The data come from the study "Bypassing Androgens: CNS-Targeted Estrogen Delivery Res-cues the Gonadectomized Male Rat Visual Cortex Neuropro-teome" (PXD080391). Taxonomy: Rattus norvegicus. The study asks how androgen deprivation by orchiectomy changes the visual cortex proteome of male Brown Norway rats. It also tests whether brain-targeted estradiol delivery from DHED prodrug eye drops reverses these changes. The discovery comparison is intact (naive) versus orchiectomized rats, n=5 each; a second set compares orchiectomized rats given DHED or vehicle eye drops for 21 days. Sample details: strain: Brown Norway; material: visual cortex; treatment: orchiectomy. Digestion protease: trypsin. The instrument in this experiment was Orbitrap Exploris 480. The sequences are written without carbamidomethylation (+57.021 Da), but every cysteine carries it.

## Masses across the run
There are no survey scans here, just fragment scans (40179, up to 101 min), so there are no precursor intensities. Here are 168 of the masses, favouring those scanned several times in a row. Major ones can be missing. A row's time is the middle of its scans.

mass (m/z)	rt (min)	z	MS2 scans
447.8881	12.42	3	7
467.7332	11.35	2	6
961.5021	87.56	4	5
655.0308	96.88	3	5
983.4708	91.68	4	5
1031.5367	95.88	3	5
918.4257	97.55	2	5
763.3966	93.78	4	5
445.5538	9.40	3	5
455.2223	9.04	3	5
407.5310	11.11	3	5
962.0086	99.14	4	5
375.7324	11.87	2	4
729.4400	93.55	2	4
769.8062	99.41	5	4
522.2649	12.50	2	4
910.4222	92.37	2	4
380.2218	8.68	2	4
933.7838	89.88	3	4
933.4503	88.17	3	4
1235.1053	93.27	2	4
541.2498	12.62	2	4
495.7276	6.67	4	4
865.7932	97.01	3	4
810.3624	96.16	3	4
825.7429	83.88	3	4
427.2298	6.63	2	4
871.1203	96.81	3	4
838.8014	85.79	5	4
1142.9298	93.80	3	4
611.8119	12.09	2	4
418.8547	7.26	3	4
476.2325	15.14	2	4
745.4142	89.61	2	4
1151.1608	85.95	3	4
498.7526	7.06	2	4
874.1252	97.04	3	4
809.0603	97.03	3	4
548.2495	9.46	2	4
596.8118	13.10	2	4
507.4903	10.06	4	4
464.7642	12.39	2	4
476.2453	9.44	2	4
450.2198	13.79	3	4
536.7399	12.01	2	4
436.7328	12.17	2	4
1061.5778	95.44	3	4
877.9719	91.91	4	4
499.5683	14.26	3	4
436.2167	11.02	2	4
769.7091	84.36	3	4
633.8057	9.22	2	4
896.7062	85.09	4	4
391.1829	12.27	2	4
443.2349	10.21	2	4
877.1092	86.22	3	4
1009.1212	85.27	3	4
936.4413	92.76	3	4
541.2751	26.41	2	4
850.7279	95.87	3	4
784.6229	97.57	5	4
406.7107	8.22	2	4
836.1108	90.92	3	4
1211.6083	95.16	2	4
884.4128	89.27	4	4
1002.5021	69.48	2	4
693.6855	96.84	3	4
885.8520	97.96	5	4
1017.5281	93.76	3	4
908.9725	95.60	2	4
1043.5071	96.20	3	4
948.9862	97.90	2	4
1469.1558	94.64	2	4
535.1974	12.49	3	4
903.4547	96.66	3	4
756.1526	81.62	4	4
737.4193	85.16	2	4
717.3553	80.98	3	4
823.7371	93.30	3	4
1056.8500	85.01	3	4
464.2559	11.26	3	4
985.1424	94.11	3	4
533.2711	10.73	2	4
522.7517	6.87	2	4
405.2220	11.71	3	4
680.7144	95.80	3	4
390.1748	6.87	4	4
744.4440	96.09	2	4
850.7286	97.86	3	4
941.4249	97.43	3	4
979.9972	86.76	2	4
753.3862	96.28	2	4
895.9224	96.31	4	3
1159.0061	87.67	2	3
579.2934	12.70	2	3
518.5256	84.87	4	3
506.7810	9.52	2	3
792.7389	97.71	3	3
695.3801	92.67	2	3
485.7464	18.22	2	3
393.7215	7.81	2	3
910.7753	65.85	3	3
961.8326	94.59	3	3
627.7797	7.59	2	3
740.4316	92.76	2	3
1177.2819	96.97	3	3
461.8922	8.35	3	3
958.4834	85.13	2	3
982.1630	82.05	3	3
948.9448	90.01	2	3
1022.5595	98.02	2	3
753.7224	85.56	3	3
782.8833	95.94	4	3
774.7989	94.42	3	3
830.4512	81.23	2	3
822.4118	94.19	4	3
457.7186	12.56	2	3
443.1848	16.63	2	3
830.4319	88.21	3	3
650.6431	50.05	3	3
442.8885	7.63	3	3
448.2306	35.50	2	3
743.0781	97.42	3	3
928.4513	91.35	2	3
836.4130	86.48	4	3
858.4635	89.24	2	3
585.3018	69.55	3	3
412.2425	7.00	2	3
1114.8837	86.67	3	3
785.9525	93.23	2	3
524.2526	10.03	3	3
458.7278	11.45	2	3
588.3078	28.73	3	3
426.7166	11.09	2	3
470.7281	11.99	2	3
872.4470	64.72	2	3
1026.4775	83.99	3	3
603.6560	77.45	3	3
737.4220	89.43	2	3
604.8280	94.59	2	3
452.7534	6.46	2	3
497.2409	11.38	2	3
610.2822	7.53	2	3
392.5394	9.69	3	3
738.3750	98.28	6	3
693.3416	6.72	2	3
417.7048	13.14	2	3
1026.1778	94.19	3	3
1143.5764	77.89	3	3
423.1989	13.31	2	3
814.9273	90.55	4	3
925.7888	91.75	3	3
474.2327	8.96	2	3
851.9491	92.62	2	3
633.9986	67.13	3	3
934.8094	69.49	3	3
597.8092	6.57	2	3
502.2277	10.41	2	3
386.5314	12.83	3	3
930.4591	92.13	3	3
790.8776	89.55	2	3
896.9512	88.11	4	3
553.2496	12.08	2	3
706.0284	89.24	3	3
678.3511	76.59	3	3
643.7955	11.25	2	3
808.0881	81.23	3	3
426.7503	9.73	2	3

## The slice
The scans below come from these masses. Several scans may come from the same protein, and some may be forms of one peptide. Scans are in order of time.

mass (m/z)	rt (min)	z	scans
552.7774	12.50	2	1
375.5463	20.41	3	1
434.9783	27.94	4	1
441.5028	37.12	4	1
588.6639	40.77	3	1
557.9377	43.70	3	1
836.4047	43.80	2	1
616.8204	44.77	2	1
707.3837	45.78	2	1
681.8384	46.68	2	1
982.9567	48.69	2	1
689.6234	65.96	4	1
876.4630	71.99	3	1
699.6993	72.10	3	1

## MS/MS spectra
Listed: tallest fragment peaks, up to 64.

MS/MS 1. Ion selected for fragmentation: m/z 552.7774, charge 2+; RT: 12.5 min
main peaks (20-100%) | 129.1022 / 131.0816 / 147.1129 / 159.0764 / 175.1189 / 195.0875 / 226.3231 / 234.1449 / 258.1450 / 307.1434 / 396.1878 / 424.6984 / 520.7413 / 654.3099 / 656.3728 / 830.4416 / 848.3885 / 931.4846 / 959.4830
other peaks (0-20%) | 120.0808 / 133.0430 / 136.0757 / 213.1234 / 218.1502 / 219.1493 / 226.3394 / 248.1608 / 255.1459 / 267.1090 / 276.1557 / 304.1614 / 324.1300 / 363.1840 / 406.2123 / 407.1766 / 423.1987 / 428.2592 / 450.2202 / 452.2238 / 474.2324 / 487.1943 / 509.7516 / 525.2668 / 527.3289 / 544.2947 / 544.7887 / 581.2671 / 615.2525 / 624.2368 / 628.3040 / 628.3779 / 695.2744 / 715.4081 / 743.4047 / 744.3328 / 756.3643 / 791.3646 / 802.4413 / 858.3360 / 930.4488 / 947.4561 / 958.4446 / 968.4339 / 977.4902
Best match: ARAEAEQMAK, probability 0.70
Fragment matches:
* 129.1022 = y1-H2O+
* 147.1129 = y1+
* 218.1502 = y2+
* 628.3040 = b6+
* 756.3643 = b7+
* 930.4488 = a9+
* 958.4446 = b9+
Probable second peptide in the scan: SAVGHEYQSK, charge 2, m/z 553.27; its peaks: b2+ 159.0764, y2+ 234.1449, b3+ 258.1450, b5+ 452.2238, y4+ 525.2668, b6+ 581.2671, y5+ 654.3099, b7+ 744.3328, y6+ 791.3646, y7+ 848.3885, y8+ 947.4561

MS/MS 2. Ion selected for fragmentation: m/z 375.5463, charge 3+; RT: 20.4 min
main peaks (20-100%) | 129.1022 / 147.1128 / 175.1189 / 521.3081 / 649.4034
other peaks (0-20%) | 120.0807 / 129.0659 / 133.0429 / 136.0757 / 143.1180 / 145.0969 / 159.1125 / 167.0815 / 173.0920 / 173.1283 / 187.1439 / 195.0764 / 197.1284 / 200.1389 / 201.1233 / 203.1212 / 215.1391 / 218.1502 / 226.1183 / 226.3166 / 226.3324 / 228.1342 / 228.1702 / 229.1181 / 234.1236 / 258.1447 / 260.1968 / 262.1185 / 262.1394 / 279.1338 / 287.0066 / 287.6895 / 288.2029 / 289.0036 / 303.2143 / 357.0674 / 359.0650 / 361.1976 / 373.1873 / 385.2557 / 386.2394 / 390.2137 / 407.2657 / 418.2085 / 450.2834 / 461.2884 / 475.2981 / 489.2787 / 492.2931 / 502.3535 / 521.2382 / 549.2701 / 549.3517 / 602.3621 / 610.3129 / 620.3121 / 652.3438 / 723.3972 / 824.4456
Best match: KTATLCFKR, probability 0.90
Fragment matches:
* 120.0807 = immonium F
* 133.0429 = immonium C(cam)
* 175.1189 = y1+
* 303.2143 = y2+
* 450.2834 = y3+
* 610.3129 = y4+
* 723.3972 = y5+
* 824.4456 = y6+

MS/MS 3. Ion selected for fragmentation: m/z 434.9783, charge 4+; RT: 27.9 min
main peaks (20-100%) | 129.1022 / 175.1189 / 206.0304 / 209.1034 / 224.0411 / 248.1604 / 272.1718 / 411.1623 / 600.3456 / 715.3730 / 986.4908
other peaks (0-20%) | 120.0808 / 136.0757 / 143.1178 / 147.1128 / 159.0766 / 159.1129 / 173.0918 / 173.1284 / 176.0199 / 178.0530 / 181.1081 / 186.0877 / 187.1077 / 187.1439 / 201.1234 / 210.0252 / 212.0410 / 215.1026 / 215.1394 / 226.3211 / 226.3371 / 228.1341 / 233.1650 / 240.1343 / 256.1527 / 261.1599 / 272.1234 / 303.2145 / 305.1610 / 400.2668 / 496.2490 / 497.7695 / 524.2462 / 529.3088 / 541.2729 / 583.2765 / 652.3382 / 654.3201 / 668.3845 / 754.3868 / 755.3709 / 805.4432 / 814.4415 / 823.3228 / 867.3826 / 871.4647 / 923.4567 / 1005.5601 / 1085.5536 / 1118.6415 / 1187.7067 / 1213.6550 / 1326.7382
Best match: HASDLKVN[Deamidated]GVDAEKPR, probability 0.99
Fragment matches:
* 159.0766 = AS internal
* 175.1189 = y1+
* 181.1081 = a2+
* 187.1077 = VN[Deamidated]-CO internal
* 209.1034 = b2+
* 215.1026 = VN[Deamidated] internal
* 256.1527 = y4-H2O++
* 272.1234 = VN[Deamidated]G internal
* 272.1718 = y2+
* 400.2668 = y3+
* 411.1623 = b4+
* 496.2490 = a5+
* 524.2462 = b5+
* 529.3088 = y4+
* 600.3456 = y5+
* 652.3382 = b6+
* 715.3730 = y6+
* 814.4415 = y7+
* 871.4647 = y8+
* 923.4567 = b9+
* 986.4908 = y9+
* 1085.5536 = y10+
* 1213.6550 = y11+
* 1326.7382 = y12+

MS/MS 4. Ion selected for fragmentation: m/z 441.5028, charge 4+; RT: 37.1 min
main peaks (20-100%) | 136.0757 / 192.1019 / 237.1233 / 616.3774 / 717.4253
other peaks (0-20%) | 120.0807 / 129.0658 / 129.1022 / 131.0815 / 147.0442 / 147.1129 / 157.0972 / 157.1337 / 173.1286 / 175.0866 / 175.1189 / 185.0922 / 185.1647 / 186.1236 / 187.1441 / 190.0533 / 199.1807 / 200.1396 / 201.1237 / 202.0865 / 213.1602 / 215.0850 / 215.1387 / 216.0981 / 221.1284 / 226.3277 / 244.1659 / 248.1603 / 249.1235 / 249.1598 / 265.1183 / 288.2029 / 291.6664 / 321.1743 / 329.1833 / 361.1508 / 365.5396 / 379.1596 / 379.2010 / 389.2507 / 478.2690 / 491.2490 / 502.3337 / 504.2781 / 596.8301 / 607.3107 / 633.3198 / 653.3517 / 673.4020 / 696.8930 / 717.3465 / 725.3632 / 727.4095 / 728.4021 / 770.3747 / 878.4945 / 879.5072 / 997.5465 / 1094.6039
Best match: LTGVSISQVNHNKPLR, probability 0.90
Fragment matches:
* 175.1189 = y1+
* 187.1441 = a2+
* 215.1387 = b2+
* 244.1659 = a3+
* 288.2029 = y2+
* 596.8301 = y10++
* 696.8930 = y12++
* 878.4945 = y7+
Probable second peptide in the scan: YTNLTLR, charge 2, m/z 440.75; its peaks: b2+ 265.1183, b3+ 379.1596, y3+ 389.2507, y4+ 502.3337, y5+ 616.3774, y6+ 717.4253

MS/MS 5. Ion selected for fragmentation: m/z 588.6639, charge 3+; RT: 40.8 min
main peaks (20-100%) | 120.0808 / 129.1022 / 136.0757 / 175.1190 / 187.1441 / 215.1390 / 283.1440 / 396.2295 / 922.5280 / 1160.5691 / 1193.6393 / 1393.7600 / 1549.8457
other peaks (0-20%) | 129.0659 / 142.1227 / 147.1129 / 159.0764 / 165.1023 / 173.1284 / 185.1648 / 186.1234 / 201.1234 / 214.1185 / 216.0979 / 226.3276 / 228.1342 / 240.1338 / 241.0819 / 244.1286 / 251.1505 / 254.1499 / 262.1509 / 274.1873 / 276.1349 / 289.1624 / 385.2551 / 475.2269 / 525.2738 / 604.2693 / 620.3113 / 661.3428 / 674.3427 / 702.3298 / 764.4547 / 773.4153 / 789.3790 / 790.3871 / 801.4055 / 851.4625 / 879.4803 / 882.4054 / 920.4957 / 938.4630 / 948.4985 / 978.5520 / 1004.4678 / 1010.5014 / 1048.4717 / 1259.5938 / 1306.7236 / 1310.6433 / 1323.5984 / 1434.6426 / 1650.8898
Relative to scan 4, the neutral mass is about 0.99 Da heavier. The peaks in common include that scan's b2+ and y1+. Shifted by that mass: that scan's y7+ to 879.4803.
Best match: LTGVSISQVN[Deamidated]HNKPLR, probability 0.98
Fragment matches:
* 175.1190 = y1+
* 187.1441 = a2+
* 215.1390 = b2+
* 244.1286 = GVS internal
* 254.1499 = b3-H2O+
* 385.2551 = y3+
* 764.4547 = y6+
* 879.4803 = y7+
* 978.5520 = y8+
* 1193.6393 = y10+
* 1306.7236 = y11+
* 1393.7600 = y12+
* 1549.8457 = y14+
* 1650.8898 = y15+

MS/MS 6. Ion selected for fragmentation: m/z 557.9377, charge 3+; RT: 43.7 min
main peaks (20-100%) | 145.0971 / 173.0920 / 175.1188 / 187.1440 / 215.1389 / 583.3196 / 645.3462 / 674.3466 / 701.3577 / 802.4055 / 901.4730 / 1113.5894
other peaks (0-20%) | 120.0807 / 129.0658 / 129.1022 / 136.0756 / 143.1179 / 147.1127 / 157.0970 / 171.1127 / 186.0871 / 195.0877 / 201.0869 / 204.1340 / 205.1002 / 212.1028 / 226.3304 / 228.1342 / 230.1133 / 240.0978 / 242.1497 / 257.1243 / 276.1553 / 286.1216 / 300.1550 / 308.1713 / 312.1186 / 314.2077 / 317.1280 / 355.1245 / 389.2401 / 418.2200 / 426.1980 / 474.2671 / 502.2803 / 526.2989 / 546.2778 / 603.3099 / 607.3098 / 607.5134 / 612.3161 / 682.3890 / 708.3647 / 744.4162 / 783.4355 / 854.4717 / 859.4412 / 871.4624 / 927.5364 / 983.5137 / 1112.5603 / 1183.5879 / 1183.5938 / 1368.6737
Best match: ATMGQAEEATVGHIEK, probability 0.99
Fragment matches:
* 129.1022 = y1-H2O+
* 145.0971 = a2+
* 147.1127 = y1+
* 173.0920 = b2+
* 257.1243 = GQA internal
* 276.1553 = y2+
* 286.1216 = b3-H2O+
* 308.1713 = GHI internal
* 317.1280 = MGQ internal
* 389.2401 = y3+
* 526.2989 = y4+
* 583.3196 = y5+
* 682.3890 = y6+
* 783.4355 = y7+
* 854.4717 = y8+
* 983.5137 = y9+
* 1112.5603 = y10+
* 1183.5938 = y11+
* 1368.6737 = y13+
Probable second peptide in the scan: TLVQAEALDR, charge 2, m/z 558.31; its peaks: y1+ 175.1188, b2+ 215.1389, b3+ 314.2077, y4+ 474.2671, y5+ 603.3099, y6+ 674.3466, y7+ 802.4055, y8+ 901.4730

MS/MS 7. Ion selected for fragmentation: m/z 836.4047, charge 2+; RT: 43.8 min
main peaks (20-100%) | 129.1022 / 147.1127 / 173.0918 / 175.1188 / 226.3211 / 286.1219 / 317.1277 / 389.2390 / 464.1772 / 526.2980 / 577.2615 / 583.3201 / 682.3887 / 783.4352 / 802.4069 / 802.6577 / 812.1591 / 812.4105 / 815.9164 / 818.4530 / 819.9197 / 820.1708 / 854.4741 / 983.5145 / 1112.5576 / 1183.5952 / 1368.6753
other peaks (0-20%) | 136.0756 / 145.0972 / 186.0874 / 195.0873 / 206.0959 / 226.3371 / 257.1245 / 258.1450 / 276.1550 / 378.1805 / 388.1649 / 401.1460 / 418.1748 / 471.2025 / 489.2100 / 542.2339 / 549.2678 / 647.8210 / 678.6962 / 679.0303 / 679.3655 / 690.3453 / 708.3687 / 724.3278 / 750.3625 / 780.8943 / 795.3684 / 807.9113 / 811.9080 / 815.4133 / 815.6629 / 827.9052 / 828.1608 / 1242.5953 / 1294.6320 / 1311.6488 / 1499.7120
The same neutral mass as scan 6, in a different charge state and at about the same time. The peaks in common include scan 6's y5+, y6+, y7+, y8+, y9+, y10+, y11+ and y13+.
Best match: ATMGQAEEATVGHIEK, probability 0.99
Fragment matches:
* 129.1022 = y1-H2O+
* 145.0972 = a2+
* 147.1127 = y1+
* 173.0918 = b2+
* 186.0874 = GQ internal
* 195.0873 = GH internal
* 257.1245 = GQA internal
* 258.1450 = y2-H2O+
* 276.1550 = y2+
* 286.1219 = b3-H2O+
* 317.1277 = MGQ internal
* 388.1649 = MGQA internal
* 389.2390 = y3+
* 418.1748 = TMGQ internal
* 471.2025 = b5-H2O+
* 489.2100 = b5+
* 526.2980 = y4+
* 542.2339 = b6-H2O+
* 583.3201 = y5+
* 647.8210 = y12-NH3++
* 682.3887 = y6+
* 750.3625 = y14++
* 783.4352 = y7+
* 854.4741 = y8+
* 983.5145 = y9+
* 1112.5576 = y10+
* 1183.5952 = y11+
* 1294.6320 = y12-NH3+
* 1311.6488 = y12+
* 1368.6753 = y13+
* 1499.7120 = y14+

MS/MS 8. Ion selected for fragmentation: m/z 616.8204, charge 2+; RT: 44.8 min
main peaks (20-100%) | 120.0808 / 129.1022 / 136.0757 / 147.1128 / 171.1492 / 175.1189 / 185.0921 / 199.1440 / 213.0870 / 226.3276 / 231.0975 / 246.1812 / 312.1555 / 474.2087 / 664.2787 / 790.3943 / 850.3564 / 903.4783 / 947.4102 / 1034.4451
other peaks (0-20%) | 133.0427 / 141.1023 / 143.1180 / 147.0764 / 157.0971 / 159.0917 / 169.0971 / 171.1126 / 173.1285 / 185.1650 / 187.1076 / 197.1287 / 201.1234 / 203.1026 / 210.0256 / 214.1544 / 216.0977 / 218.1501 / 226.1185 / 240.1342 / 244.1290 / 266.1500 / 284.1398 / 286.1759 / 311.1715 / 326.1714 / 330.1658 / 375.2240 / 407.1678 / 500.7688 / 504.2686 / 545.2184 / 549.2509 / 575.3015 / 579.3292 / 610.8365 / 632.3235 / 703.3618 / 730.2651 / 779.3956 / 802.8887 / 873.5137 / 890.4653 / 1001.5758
Best match: ETVLSQAEEVK, probability 0.99
Fragment matches:
* 129.1022 = y1-H2O+
* 147.1128 = y1+
* 203.1026 = a2+
* 213.0870 = b2-H2O+
* 231.0975 = b2+
* 246.1812 = y2+
* 312.1555 = b3-H2O+
* 330.1658 = b3+
* 375.2240 = y3+
* 504.2686 = y4+
* 575.3015 = y5+
* 703.3618 = y6+
* 790.3943 = y7+
* 903.4783 = y8+

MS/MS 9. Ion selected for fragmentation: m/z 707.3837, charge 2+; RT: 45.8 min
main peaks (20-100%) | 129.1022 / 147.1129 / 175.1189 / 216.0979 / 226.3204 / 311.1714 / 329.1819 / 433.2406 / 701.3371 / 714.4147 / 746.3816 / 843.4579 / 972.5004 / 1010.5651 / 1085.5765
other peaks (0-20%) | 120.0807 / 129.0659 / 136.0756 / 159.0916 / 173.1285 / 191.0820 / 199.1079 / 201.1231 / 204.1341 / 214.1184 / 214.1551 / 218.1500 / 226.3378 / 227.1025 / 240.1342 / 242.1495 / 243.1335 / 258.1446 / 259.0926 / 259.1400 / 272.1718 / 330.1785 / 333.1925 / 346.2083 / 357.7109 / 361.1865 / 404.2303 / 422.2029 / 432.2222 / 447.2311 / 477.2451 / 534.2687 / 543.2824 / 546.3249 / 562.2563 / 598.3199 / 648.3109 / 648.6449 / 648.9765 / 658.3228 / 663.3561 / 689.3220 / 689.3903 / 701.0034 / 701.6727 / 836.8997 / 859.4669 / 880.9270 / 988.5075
Best match: LSQIEEPAISQAK, probability 0.99
Fragment matches:
* 129.1022 = y1-H2O+
* 147.1129 = y1+
* 173.1285 = a2+
* 201.1231 = b2+
* 218.1500 = y2+
* 311.1714 = b3-H2O+
* 329.1819 = b3+
* 346.2083 = y3+
* 357.7109 = y7++
* 433.2406 = y4+
* 546.3249 = y5+
* 598.3199 = y11-H2O++
* 714.4147 = y7+
* 843.4579 = y8+
* 972.5004 = y9+
* 1085.5765 = y10+

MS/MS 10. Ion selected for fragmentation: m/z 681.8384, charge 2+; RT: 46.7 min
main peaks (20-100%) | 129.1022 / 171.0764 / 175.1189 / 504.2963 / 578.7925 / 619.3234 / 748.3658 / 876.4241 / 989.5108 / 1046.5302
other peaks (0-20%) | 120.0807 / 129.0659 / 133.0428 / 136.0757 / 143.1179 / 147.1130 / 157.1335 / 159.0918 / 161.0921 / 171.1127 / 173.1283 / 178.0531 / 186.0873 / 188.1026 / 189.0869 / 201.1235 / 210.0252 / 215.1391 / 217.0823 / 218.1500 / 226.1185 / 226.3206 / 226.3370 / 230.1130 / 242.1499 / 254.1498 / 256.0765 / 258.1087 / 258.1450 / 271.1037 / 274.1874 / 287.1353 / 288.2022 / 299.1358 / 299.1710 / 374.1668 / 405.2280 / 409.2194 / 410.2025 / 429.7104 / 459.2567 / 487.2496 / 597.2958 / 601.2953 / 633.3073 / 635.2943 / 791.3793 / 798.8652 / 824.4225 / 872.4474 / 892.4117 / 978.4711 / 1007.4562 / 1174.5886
Best match: STQGLQEDVMVR, probability 0.99
Fragment matches:
* 143.1179 = GL-CO internal
* 161.0921 = a2+
* 171.0764 = b2-H2O+
* 171.1127 = GL internal
* 175.1189 = y1+
* 186.0873 = QG internal
* 189.0869 = b2+
* 230.1130 = TQ internal
* 242.1499 = LQ internal
* 258.1087 = QE internal
* 274.1874 = y2+
* 287.1353 = TQG internal
* 299.1358 = b3-H2O+
* 299.1710 = QGL internal
* 374.1668 = b4+
* 405.2280 = y3+
* 429.7104 = y7-H2O++
* 459.2567 = a5+
* 487.2496 = b5+
* 504.2963 = y4+
* 578.7925 = y10-H2O++
* 597.2958 = b6-H2O+
* 619.3234 = y5+
* 748.3658 = y6+
* 876.4241 = y7+
* 989.5108 = y8+
* 1046.5302 = y9+
* 1174.5886 = y10+

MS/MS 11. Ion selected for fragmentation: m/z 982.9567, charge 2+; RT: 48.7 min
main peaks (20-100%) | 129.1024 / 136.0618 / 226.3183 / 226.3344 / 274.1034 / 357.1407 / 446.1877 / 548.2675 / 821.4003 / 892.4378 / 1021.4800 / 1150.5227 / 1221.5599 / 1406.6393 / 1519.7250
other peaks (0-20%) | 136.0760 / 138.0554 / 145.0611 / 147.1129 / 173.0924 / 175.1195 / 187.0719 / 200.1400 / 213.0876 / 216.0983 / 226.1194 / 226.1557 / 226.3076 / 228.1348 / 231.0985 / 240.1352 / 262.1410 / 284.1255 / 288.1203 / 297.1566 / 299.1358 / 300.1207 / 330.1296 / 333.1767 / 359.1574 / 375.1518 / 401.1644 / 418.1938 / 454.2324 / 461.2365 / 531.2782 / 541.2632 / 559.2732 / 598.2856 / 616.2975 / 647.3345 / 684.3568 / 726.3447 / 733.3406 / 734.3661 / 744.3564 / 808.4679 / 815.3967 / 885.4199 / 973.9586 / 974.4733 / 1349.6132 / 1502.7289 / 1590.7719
Best match: SGETALGQAEEASSVSQADK, probability 0.99
Fragment matches:
* 129.1024 = y1-H2O+
* 145.0611 = b2+
* 147.1129 = y1+
* 173.0924 = TA internal
* 187.0719 = GE internal
* 213.0876 = ET-H2O internal
* 216.0983 = SQ internal
* 231.0985 = ET internal
* 262.1410 = y2+
* 274.1034 = b3+
* 288.1203 = GET internal
* 330.1296 = AEE internal
* 333.1767 = y3+
* 357.1407 = b4-H2O+
* 359.1574 = GETA internal
* 375.1518 = b4+
* 401.1644 = AEEA internal
* 418.1938 = a5+
* 446.1877 = b5+
* 461.2365 = y4+
* 531.2782 = a6+
* 541.2632 = b6-H2O+
* 548.2675 = y5+
* 559.2732 = b6+
* 598.2856 = b7-H2O+
* 616.2975 = b7+
* 647.3345 = y6+
* 726.3447 = b8-H2O+
* 734.3661 = y7+
* 744.3564 = b8+
* 815.3967 = b9+
* 821.4003 = y8+
* 892.4378 = y9+
* 973.9586 = precursor-H2O++
* 1021.4800 = y10+
* 1150.5227 = y11+
* 1221.5599 = y12+
* 1349.6132 = y13+
* 1406.6393 = y14+
* 1519.7250 = y15+
* 1590.7719 = y16+

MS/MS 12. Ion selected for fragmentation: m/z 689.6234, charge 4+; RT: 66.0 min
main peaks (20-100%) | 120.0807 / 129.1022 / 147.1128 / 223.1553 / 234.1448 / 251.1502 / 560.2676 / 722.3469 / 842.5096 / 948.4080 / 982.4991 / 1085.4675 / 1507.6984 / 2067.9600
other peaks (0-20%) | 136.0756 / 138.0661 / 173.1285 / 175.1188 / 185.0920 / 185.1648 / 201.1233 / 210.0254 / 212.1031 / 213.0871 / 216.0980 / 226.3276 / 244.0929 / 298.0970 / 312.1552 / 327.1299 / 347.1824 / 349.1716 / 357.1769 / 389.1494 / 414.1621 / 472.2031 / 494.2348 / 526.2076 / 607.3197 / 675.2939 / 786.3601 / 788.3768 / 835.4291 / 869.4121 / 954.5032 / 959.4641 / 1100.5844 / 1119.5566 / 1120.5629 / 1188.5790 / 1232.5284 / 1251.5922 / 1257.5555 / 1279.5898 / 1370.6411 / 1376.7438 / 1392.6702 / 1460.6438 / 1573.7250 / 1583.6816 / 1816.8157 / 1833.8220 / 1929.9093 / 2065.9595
Best match: ETVLSQAEEVKLSQIEEPAISQAKK, probability 0.60
Fragment matches:
* 129.1022 = y1-H2O+
* 147.1128 = y1+
* 213.0871 = b2-H2O+
* 312.1552 = b3-H2O+
* 842.5096 = y8+
* 1100.5844 = y10+
Probable second peptide in the scan: HLNEIDLFHCIDPNDSK, charge 3, m/z 689.66; its peaks: y2+ 234.1448, b2+ 251.1502, y3+ 349.1716, b4+ 494.2348, y5+ 560.2676, b5+ 607.3197, y6+ 675.2939, b6+ 722.3469, y7+ 788.3768, b7+ 835.4291, y8+ 948.4080, b8+ 982.4991, y9+ 1085.4675, b9+ 1119.5566, y10+ 1232.5284, b10+ 1279.5898, b11+ 1392.6702, y12+ 1460.6438, b12+ 1507.6984, y13+ 1573.7250, y15+ 1816.8157, b15+ 1833.8220, y16+ 1929.9093

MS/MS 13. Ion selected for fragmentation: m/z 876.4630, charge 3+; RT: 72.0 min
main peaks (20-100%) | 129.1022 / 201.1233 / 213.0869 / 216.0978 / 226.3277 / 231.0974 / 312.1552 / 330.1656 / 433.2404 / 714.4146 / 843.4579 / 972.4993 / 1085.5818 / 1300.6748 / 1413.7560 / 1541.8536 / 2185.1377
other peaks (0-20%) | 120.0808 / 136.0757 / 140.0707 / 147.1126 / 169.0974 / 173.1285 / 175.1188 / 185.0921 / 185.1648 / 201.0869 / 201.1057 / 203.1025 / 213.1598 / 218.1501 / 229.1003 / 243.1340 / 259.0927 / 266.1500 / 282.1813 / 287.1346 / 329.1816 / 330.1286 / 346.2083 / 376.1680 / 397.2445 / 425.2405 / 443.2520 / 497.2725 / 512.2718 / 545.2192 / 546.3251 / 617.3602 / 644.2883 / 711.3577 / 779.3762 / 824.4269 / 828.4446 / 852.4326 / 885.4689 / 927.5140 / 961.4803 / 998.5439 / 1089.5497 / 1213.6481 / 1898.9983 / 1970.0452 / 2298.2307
Against scan 9, this peptide measures about 1213.61 Da heavier. Shared peaks include scan 9's y2+, y3+, y4+, y5+, y7+, y8+, y9+ and y10+.
Best match: ETVLSQAEEVKLSQIEEPAISQAK, probability 0.99
Fragment matches:
* 129.1022 = y1-H2O+
* 147.1126 = y1+
* 169.0974 = PA internal
* 185.1648 = VL-CO internal
* 201.0869 = AE internal
* 201.1233 = y2-NH3+
* 203.1025 = a2+
* 213.0869 = b2-H2O+
* 213.1598 = VL internal
* 216.0978 = SQ internal
* 218.1501 = y2+
* 231.0974 = b2+
* 243.1340 = IE internal
* 259.0927 = EE internal
* 282.1813 = PAI internal
* 287.1346 = SQA internal
* 312.1552 = b3-H2O+
* 329.1816 = y3-NH3+
* 330.1286 = AEE internal
* 330.1656 = b3+
* 346.2083 = y3+
* 425.2405 = b4-H2O+
* 433.2404 = y4+
* 443.2520 = b4+
* 497.2725 = PAISQ internal
* 512.2718 = b5-H2O+
* 546.3251 = y5+
* 617.3602 = y6+
* 714.4146 = y7+
* 828.4446 = b15++
* 843.4579 = y8+
* 972.4993 = y9+
* 1085.5818 = y10+
* 1213.6481 = y11+
* 1300.6748 = y12+
* 1413.7560 = y13+
* 1541.8536 = y14+
* 1898.9983 = y17+
* 1970.0452 = y18+
* 2185.1377 = y20+
* 2298.2307 = y21+

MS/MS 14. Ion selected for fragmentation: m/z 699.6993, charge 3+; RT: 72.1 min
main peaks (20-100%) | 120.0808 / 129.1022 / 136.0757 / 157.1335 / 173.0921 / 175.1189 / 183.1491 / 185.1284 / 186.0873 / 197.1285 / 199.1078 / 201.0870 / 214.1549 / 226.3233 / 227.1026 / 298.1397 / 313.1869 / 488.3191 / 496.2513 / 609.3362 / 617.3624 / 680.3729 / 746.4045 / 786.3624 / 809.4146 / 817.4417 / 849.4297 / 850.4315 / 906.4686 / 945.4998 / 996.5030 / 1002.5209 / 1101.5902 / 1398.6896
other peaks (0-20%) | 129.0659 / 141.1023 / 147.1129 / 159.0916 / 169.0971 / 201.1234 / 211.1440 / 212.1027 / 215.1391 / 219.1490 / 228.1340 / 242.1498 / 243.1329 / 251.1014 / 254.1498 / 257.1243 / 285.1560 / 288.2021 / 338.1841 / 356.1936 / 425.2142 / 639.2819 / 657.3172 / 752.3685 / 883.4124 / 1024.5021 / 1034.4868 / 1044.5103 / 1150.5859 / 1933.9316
Best match: ATVGQAEEPIVGQAEETVLR, probability 0.99
Fragment matches:
* 173.0921 = b2+
* 175.1189 = y1+
* 254.1498 = b3-H2O+
* 257.1243 = GQA internal
* 285.1560 = VGQ internal
* 288.2021 = y2+
* 356.1936 = VGQA internal
* 488.3191 = y4+
* 617.3624 = y5+
* 657.3172 = b7+
* 746.4045 = y6+
* 786.3624 = b8+
* 817.4417 = y7+
* 883.4124 = b9+
* 945.4998 = y8+
* 996.5030 = b10+
* 1002.5209 = y9+
* 1101.5902 = y10+
Probable second peptide in the scan: AIQINPAFADAHSNLASIHKDSGNIPEAIASYR, charge 5, m/z 699.16; its peaks: b2+ 185.1284, b3+ 313.1869, y2+ 338.1841, y3+ 425.2142, y4+ 496.2513, y5+ 609.3362, y6+ 680.3729, y7+ 809.4146, y8+ 906.4686

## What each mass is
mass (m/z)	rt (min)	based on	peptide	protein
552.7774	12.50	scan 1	ARAEAEQMAK (uncertain)	Flot1, if the peptide is right
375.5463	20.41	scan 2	KTATLCFKR	Akap5
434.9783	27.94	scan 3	HASDLKVN[Deamidated]GVDAEKPR	Akap5
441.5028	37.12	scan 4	LTGVSISQVNHNKPLR	Flot1
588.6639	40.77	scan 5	LTGVSISQVN[Deamidated]HNKPLR	Flot1
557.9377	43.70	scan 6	ATMGQAEEATVGHIEK	Akap5
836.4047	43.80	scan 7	ATMGQAEEATVGHIEK	Akap5
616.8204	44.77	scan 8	ETVLSQAEEVK	Akap5
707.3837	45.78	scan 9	LSQIEEPAISQAK	Akap5
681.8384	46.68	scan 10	STQGLQEDVMVR	a variant or close relative of Akap5
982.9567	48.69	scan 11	SGETALGQAEEASSVSQADK	Akap5
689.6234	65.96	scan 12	ETVLSQAEEVKLSQIEEPAISQAKK (uncertain)	Akap5, if the peptide is right
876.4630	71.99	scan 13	ETVLSQAEEVKLSQIEEPAISQAK	Akap5
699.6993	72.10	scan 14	ATVGQAEEPIVGQAEETVLR	Akap5

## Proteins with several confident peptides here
- Scans 2, 3, 6, 7, 8, 9, 10, 11, 13 and 14: 9 peptides of A-kinase anchor protein 5 (Akap5, P24587) or of its close relatives. Scan 12 may belong here too.